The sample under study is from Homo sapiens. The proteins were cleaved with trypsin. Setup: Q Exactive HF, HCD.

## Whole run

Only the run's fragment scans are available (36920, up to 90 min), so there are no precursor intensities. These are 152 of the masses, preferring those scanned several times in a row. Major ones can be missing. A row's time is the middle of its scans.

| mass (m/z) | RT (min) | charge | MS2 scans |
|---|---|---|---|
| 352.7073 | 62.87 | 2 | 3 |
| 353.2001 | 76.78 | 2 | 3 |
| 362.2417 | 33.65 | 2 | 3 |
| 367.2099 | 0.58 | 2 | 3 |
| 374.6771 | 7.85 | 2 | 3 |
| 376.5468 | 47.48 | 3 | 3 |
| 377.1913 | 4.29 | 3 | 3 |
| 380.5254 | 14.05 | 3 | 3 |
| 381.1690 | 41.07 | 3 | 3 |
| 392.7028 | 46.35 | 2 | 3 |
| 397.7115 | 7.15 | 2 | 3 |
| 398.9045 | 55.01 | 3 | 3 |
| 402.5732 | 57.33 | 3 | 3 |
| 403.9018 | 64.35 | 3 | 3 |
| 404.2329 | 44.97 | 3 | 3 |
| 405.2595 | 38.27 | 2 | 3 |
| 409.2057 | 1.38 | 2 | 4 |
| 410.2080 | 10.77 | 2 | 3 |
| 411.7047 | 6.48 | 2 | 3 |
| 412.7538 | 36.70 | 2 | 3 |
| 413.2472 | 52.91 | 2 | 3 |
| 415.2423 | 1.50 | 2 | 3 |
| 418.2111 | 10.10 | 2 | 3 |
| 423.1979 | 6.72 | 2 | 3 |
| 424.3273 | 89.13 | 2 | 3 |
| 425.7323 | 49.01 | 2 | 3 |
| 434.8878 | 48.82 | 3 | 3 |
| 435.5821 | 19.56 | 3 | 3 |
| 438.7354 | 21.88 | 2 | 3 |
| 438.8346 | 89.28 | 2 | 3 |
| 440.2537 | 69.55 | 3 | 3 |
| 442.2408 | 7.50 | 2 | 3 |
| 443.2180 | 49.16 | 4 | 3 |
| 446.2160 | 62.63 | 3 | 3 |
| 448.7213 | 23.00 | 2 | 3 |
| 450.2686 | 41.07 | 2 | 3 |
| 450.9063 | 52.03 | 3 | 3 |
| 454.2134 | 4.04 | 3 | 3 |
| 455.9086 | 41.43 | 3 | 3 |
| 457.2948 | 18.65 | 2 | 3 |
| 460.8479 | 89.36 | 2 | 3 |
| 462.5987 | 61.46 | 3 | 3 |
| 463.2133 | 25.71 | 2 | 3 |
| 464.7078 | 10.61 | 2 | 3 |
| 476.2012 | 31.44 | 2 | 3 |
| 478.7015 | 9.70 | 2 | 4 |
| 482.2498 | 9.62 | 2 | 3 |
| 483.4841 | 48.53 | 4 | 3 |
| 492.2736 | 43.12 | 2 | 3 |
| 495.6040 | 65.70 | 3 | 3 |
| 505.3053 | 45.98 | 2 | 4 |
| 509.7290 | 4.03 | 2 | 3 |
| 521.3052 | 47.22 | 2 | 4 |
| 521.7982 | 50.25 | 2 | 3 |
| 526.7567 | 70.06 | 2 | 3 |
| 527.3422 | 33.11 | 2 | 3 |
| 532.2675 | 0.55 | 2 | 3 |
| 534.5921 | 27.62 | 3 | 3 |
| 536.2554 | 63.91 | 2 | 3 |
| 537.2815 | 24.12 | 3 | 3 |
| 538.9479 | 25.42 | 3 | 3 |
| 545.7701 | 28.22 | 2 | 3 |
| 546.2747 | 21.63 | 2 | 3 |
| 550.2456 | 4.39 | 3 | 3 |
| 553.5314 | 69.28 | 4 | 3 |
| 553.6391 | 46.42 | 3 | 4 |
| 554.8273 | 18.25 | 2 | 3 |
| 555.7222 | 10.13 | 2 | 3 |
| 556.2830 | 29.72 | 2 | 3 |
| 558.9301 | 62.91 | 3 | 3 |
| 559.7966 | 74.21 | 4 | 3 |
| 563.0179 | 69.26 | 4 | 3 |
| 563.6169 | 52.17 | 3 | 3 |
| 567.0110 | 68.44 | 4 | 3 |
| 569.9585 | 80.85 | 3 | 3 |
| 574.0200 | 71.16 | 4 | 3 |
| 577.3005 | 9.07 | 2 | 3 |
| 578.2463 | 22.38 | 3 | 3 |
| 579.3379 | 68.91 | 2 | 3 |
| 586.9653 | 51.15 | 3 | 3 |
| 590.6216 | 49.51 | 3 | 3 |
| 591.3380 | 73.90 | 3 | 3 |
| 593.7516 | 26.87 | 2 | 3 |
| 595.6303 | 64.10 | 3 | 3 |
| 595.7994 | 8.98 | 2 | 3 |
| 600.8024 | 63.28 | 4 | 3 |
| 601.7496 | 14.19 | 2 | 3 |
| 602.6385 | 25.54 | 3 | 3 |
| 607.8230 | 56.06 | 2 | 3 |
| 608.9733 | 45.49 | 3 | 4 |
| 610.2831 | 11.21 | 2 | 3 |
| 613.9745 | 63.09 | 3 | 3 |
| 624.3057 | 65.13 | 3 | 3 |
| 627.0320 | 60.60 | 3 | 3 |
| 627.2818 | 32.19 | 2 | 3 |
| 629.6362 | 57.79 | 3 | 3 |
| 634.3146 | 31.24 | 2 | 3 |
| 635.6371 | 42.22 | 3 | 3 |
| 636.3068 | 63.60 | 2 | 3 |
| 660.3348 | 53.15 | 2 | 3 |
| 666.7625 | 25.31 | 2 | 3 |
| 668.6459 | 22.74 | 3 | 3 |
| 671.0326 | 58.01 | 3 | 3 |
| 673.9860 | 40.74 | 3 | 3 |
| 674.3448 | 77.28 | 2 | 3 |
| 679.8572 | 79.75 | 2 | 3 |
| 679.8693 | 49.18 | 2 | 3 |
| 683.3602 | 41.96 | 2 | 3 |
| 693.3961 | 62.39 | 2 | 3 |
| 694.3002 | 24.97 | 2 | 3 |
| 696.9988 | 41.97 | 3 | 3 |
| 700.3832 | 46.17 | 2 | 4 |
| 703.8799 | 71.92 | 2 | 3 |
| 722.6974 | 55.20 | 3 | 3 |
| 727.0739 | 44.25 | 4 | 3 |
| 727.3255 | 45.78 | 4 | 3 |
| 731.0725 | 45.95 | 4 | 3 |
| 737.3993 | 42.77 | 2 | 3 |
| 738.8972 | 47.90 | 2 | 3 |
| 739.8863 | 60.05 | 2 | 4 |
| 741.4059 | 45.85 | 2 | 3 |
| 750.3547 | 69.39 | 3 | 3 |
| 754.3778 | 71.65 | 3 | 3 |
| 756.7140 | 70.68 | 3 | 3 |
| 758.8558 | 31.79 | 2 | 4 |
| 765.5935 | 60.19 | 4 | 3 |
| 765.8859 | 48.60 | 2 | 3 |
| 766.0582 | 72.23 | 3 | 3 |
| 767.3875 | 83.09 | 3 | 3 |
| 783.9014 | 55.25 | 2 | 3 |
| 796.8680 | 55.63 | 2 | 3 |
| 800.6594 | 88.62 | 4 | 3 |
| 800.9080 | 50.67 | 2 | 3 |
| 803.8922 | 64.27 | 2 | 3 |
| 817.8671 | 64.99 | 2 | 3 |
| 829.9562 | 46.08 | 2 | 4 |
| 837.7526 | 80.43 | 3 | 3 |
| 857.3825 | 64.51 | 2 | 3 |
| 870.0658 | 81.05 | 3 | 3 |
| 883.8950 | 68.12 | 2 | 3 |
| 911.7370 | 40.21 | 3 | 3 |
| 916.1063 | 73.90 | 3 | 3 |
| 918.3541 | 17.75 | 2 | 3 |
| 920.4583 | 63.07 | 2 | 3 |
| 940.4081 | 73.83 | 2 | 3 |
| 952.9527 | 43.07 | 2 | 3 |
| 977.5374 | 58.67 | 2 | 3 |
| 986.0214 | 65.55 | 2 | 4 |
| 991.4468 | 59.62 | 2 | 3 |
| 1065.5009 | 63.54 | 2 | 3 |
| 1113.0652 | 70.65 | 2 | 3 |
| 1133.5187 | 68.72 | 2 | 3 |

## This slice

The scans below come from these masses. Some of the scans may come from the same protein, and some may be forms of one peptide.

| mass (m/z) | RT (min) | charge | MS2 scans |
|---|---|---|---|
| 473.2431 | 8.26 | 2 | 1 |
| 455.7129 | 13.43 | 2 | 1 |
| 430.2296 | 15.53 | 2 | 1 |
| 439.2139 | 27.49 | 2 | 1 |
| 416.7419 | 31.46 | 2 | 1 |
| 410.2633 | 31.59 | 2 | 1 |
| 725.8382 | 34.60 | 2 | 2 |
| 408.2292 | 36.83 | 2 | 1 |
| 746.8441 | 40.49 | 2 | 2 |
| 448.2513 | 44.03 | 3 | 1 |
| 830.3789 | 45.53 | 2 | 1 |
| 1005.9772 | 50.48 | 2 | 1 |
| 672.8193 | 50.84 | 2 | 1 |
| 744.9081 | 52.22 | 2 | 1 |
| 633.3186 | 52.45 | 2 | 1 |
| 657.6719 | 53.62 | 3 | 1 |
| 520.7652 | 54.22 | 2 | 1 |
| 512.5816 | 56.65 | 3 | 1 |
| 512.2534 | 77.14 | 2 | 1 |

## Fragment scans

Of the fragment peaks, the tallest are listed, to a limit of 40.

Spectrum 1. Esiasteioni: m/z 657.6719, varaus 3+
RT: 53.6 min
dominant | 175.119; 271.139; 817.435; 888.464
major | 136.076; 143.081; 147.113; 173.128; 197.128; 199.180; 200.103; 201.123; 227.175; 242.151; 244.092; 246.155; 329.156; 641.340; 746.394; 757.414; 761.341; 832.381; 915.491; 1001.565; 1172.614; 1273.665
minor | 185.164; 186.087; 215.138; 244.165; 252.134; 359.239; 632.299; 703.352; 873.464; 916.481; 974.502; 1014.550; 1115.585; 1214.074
Top hit: AAQIANETGNLAASYHLAR
Confidence: very strong
Annotated peaks:
136.076 Y immonium
143.081 b2
175.119 y1
186.087 internal-AN
200.103 internal-AQ
242.151 internal-QI
244.092 internal-NE
246.155 y2
271.139 b3
359.239 y3
746.394 y6
817.435 y7
888.464 y8
1001.565 y9
1115.585 y10
1172.614 y11
1273.665 y12

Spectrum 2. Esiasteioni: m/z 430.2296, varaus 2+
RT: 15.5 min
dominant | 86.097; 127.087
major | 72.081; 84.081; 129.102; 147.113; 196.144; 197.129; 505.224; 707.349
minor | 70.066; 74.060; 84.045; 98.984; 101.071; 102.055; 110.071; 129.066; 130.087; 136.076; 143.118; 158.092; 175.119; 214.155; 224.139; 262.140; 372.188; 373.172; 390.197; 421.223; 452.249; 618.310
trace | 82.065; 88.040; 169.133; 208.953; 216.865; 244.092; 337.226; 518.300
Top hit: QIIDQDK
Confidence: very strong
Annotated peaks:
84.045 Q-NH3 immonium
84.081 K-NH3 immonium
86.097 L/I immonium
88.040 D immonium
101.071 a1
129.102 y1-H2O
130.087 y1-NH3
147.113 y1
214.155 a2
224.139 b2-H2O
262.140 y2
337.226 b3-H2O
372.188 y3-H2O
373.172 y3-NH3
390.197 y3
421.223 precursor-H2O++
452.249 b4-H2O
505.224 y4
618.310 y5

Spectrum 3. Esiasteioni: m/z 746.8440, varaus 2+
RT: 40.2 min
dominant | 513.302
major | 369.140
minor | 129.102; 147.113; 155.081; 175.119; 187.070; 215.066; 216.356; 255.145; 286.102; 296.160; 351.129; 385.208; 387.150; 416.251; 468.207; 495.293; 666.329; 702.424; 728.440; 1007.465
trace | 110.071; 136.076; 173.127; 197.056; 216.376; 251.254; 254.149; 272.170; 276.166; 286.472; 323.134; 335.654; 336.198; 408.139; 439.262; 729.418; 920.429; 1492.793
Top hit: [+42.0106]-GDATVSYEDPPTAK
Confidence: strong
Annotated peaks:
129.102 y1-H2O
136.076 Y immonium
147.113 y1
187.070 a2
197.056 b2-H2O
215.066 b2
286.102 b3
296.160 internal-PPT
369.140 b4-H2O
387.150 b4
408.139 internal-YED
416.251 y4
468.207 b5-H2O
495.293 y5-H2O
513.302 y5
920.429 y8
1007.465 y9

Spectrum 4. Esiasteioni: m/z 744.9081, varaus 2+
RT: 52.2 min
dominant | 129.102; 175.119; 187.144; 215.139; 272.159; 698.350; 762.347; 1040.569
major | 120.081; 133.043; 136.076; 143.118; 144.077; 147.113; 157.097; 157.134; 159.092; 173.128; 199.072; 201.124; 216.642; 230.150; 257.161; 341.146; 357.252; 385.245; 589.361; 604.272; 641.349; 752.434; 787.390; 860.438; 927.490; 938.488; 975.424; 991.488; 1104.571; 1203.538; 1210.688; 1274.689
Top hit: TIGILTKPDLM[+15.9949]DR
Confidence: very strong
Annotated peaks:
175.119 y1
187.144 a2
215.139 b2
272.159 b3
357.252 a4
385.245 b4
698.350 y6-CH4SO
762.347 y6
927.490 y8-CH4SO
991.488 y8
1040.569 y9-CH4SO
1104.571 y9
1210.688 y11-CH4SO
1274.689 y11

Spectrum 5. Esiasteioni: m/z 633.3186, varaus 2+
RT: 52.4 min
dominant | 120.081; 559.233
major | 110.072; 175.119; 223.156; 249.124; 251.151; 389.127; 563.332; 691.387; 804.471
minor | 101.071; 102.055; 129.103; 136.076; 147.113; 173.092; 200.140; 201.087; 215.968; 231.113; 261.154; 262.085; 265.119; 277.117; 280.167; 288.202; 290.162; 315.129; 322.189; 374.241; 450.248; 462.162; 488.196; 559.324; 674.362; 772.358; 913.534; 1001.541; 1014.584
Top hit: AENM[+15.9949]IQLQFR
Confidence: very strong
Annotated peaks:
101.071 Q immonium
102.055 E immonium
120.081 F immonium
173.092 a2
175.119 y1
201.087 b2
315.129 b3
322.189 y2
450.248 y3
462.162 b4
563.332 y4
674.362 y5-NH3
691.387 y5
804.471 y6

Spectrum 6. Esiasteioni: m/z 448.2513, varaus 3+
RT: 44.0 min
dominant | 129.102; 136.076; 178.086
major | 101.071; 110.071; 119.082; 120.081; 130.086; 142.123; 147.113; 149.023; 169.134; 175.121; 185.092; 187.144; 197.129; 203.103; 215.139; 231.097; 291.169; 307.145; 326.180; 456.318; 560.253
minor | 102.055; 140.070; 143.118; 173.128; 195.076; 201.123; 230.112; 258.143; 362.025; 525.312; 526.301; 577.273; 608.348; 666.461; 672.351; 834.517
Top hit: LTTELIM[+15.9949]HIQK
Confidence: strong
Annotated peaks:
101.071 Q immonium
102.055 E immonium
110.071 H immonium
129.102 y1-H2O
130.086 y1-NH3
147.113 y1
187.144 a2
197.129 b2-H2O
215.139 b2
258.143 y2-NH3
525.312 y4
608.348 y5-CH4SO
672.351 y5
834.517 y7-CH4SO

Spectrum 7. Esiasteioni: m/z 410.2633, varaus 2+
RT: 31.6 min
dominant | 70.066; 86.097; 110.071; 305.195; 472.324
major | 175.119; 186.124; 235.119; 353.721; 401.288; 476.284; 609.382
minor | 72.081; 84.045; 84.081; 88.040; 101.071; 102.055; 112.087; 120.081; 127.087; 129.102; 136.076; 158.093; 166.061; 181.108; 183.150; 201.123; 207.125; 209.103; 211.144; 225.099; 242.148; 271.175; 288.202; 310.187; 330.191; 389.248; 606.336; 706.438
Top hit: KGAKFLR
Confidence: strong
Annotated peaks:
84.081 K-NH3 immonium
86.097 L/I immonium
112.087 R-NH3 immonium
120.081 F immonium
158.093 y1-NH3
175.119 y1
186.124 b2
271.175 y2-NH3
288.202 y2

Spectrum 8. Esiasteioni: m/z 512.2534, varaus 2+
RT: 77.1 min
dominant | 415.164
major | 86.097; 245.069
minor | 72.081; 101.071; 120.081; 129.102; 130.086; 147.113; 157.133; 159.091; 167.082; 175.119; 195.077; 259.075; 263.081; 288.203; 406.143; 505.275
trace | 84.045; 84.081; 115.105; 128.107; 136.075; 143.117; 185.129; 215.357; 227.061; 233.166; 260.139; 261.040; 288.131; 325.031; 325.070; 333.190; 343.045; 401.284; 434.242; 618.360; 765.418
Top hit: [-17.0265]-QM[+15.9949]FLATWK
Confidence: very strong
Annotated peaks:
84.045 a1
84.081 K-NH3 immonium
86.097 L/I immonium
101.071 Q immonium
120.081 F immonium
129.102 y1-H2O
130.086 y1-NH3
147.113 y1
159.091 W immonium
195.077 b2-CH4SO
259.075 b2
333.190 y2
406.143 b3
434.242 y3
505.275 y4
618.360 y5

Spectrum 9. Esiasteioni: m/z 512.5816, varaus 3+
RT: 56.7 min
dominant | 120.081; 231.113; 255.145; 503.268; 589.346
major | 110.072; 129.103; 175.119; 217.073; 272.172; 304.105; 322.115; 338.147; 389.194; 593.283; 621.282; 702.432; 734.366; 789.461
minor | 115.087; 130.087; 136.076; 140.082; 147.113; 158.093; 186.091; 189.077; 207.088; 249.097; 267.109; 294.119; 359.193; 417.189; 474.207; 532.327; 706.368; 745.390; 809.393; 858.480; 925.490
Top hit: EFAEHIC[+57.0215]LLM[+15.9949]EK
Confidence: weak
Annotated peaks:
110.072 H immonium
120.081 F immonium
129.103 y1-H2O
130.087 y1-NH3
147.113 y1
359.193 y3-CH4SO
745.390 y6-CH4SO
809.393 y6
858.480 y7-CH4SO

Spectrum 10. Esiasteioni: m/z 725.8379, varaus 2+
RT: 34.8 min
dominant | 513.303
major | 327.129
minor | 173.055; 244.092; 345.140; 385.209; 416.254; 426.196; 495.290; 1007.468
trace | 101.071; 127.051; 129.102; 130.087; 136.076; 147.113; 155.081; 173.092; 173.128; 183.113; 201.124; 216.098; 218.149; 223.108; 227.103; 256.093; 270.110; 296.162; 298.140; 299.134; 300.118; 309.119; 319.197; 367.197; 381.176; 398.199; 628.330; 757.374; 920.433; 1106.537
Compared with scan 3, this peptide measures about 42.01 Da lighter. The peaks in common include that scan's y1, y4, y5, y8 and y9. Moved by the same mass: that scan's b2 to 173.055, b3 to 244.092, b4 to 345.140.
Top hit: GDATVSYEDPPTAK
Confidence: very strong
Annotated peaks:
129.102 y1-H2O
130.087 y1-NH3
136.076 Y immonium
147.113 y1
155.081 internal-AT-H2O
173.055 b2
173.092 internal-AT
201.124 y2-NH3
216.098 a3
218.149 y2
244.092 b3
296.162 internal-PPT
319.197 y3
327.129 b4-H2O
345.140 b4
367.197 internal-PPTA
416.254 y4
426.196 b5-H2O
495.290 y5-H2O
513.303 y5
628.330 y6
757.374 y7
920.433 y8
1007.468 y9
1106.537 y10

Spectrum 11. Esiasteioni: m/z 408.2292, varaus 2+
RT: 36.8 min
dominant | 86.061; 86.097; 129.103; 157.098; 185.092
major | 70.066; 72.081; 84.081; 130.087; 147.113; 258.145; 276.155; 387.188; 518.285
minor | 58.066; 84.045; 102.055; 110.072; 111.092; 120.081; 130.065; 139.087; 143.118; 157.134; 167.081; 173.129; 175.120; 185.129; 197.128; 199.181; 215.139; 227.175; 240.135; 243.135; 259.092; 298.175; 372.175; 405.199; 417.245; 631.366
Top hit: SPILEEK
Confidence: very strong
Annotated peaks:
70.066 P immonium
84.045 E-H2O immonium
84.081 K-NH3 immonium
86.097 L/I immonium
102.055 E immonium
129.103 y1-H2O
130.087 y1-NH3
147.113 y1
157.098 a2
167.081 b2-H2O
185.092 b2
199.181 internal-IL-CO
215.139 internal-LE-CO
227.175 internal-IL
243.135 internal-LE
258.145 y2-H2O
259.092 internal-EE
276.155 y2
298.175 b3
372.175 internal-LEE
387.188 y3-H2O
405.199 y3
518.285 y4
631.366 y5

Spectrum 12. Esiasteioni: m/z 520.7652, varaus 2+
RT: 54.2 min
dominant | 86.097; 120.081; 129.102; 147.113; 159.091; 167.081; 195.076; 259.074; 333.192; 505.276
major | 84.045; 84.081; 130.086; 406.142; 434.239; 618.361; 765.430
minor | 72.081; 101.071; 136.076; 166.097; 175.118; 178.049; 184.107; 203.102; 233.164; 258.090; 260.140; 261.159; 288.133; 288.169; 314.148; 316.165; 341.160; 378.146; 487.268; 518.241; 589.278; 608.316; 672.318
Against scan 8, the neutral mass is about 17.02 Da heavier. Recurring here: scan 8's y1, y2, y3, y4 and y5.
Top hit: QM[+15.9949]FLATWK
Confidence: very strong
Annotated peaks:
84.045 Q-NH3 immonium
84.081 K-NH3 immonium
86.097 L/I immonium
101.071 a1
120.081 F immonium
129.102 y1-H2O
130.086 y1-NH3
147.113 y1
159.091 W immonium
233.164 internal-FL-CO
258.090 b2-H2O
259.074 b2-NH3
260.140 internal-TW-CO
261.159 internal-FL
288.133 internal-TW
316.165 y2-NH3
333.192 y2
406.142 b3-NH3
434.239 y3
487.268 y4-H2O
505.276 y4
518.241 b4-H2O
589.278 b5-H2O
618.361 y5
765.430 y6

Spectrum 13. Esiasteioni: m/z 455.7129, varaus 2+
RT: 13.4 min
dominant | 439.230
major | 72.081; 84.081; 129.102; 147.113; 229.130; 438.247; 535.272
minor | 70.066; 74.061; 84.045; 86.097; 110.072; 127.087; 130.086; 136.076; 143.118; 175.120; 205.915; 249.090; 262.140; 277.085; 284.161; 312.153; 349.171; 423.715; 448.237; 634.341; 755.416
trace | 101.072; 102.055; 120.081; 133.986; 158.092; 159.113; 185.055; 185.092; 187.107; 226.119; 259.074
Top hit: M[+15.9949]EVSVSDK
Confidence: very strong
Annotated peaks:
72.081 V immonium
84.045 E-H2O immonium
84.081 K-NH3 immonium
102.055 E immonium
129.102 y1-H2O
130.086 y1-NH3
147.113 y1
249.090 a2
259.074 b2-H2O
262.140 y2
277.085 b2
312.153 b3-CH4SO
349.171 y3
423.715 precursor-CH4SO++
448.237 y4
535.272 y5
634.341 y6

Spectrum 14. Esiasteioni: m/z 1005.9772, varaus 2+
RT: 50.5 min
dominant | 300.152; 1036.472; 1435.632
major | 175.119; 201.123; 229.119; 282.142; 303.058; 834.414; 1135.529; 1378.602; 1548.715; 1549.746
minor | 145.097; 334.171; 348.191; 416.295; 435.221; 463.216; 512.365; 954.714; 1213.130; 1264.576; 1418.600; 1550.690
Top hit: EVAYLGNEVSDEEC[+57.0215]LKR
Confidence: very strong
Annotated peaks:
175.119 y1
201.123 a2
229.119 b2
282.142 b3-H2O
300.152 b3
348.191 internal-AYL
416.295 y3
435.221 a4
463.216 b4
834.414 y6
1036.472 y8
1135.529 y9
1264.576 y10
1378.602 y11
1418.600 b13-NH3
1435.632 b13
1548.715 y13

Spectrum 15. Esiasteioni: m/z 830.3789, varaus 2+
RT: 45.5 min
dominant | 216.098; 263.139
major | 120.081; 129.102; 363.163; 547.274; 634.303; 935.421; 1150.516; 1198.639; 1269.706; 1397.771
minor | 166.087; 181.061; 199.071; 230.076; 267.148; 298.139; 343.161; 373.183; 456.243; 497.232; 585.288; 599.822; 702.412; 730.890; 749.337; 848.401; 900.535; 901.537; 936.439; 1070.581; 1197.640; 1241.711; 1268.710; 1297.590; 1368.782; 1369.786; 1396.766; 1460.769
Top hit: SQFFSQSVDSPSSEK
Confidence: very strong
Annotated peaks:
120.081 F immonium
129.102 y1-H2O
199.071 b2-NH3
216.098 b2
363.163 b3
547.274 y5
634.303 y6
749.337 y7
848.401 y8
935.421 y9
1150.516 y11
1297.590 b12

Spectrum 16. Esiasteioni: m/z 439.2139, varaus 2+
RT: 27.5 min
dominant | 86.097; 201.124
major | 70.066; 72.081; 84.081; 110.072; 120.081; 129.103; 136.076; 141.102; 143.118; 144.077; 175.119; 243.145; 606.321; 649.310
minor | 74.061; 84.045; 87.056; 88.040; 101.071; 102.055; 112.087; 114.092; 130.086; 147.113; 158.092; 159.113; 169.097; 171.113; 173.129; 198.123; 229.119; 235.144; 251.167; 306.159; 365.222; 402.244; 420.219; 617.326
Top hit: no confident match

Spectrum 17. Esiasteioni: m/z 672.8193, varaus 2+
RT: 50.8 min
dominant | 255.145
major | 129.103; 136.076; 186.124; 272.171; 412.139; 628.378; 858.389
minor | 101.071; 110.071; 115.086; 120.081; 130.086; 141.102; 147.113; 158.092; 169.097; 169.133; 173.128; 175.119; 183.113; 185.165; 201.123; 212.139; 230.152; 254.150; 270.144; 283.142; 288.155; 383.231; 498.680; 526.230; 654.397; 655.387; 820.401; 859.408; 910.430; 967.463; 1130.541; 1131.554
Top hit: LSAYAYDIEDGK
Confidence: moderate
Annotated peaks:
129.103 y1-H2O
130.086 y1-NH3
136.076 Y immonium
147.113 y1
173.128 a2
183.113 b2-H2O
186.124 y2-H2O
201.123 b2
254.150 b3-H2O
910.430 y8

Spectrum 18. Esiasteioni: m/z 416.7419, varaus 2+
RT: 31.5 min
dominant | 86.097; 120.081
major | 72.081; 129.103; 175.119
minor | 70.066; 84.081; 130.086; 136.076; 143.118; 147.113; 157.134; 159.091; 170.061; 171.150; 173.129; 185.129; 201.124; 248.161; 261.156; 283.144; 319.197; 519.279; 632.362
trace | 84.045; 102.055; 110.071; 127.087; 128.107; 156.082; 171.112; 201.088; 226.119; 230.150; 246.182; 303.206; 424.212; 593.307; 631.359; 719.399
Top hit: LSLAEATK
Confidence: very strong
Annotated peaks:
84.045 E-H2O immonium
84.081 K-NH3 immonium
86.097 L/I immonium
102.055 E immonium
129.103 y1-H2O
130.086 y1-NH3
147.113 y1
157.134 internal-LA-CO
173.129 a2
185.129 internal-LA
201.088 internal-AE
201.124 b2
230.150 y2-H2O
248.161 y2
319.197 y3
519.279 y5
632.362 y6
719.399 y7

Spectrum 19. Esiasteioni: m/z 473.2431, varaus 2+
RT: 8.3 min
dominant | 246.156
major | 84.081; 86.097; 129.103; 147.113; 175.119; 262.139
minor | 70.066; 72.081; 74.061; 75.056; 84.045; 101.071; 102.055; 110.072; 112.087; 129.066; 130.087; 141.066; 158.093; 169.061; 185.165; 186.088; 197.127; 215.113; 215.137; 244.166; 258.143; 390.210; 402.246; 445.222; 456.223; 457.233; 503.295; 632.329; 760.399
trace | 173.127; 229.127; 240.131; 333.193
Top hit: GQQEITNR
Confidence: very strong
Annotated peaks:
74.061 T immonium
84.045 E-H2O immonium
86.097 L/I immonium
101.071 Q immonium
102.055 E immonium
112.087 R-NH3 immonium
158.093 a2
169.061 b2-NH3
175.119 y1
186.088 b2
390.210 y3
503.295 y4
760.399 y6

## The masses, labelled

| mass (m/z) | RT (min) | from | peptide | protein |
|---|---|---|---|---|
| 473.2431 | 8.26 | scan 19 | GQQEITNR | MX2 |
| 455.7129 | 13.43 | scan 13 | M[+15.9949]EVSVSDK | CMAS |
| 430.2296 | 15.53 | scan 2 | QIIDQDK | TJP1 |
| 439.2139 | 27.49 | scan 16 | unknown | - |
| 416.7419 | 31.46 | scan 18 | LSLAEATK | MX2 |
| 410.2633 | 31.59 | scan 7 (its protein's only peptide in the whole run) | KGAKFLR | NDNF (rests on one peptide) |
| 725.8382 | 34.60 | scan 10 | GDATVSYEDPPTAK | EWSR1 |
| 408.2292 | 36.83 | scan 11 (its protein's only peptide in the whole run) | SPILEEK | BPTF (rests on one peptide) |
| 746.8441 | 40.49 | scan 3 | [+42.0106]-GDATVSYEDPPTAK | EWSR1 |
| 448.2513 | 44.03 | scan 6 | LTTELIM[+15.9949]HIQK | MX2 |
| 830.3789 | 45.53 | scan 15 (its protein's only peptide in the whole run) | SQFFSQSVDSPSSEK | LIMCH1 (rests on one peptide) |
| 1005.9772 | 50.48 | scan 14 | EVAYLGNEVSDEEC[+57.0215]LKR | CMAS |
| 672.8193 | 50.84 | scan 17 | LSAYAYDIEDGK (uncertain) | MICAL3, if the peptide is right |
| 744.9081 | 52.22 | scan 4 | TIGILTKPDLM[+15.9949]DR | MX2 |
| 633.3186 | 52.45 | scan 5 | AENM[+15.9949]IQLQFR | MX2 |
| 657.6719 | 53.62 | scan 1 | AAQIANETGNLAASYHLAR | IFT140 |
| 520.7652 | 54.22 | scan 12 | QM[+15.9949]FLATWK | AP1B1 |
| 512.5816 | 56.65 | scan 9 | EFAEHIC[+57.0215]LLM[+15.9949]EK (uncertain) | CMAS, if the peptide is right |
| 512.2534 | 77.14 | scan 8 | [-17.0265]-QM[+15.9949]FLATWK | AP1B1 |

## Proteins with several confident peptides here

- Scans 4, 5, 6, 18 and 19: 5 peptides of Interferon-induced GTP-binding protein Mx2 (MX2, P20592). These scans cover residues 289-301, 329-344, 374-384 and 564-573 of its 715 residues.
- Scans 13 and 14: 2 peptides of N-acylneuraminate cytidylyltransferase (CMAS, Q8NFW8). These scans cover residues 343-350 and 367-383 of its 434 residues. Scan 9 may belong here too.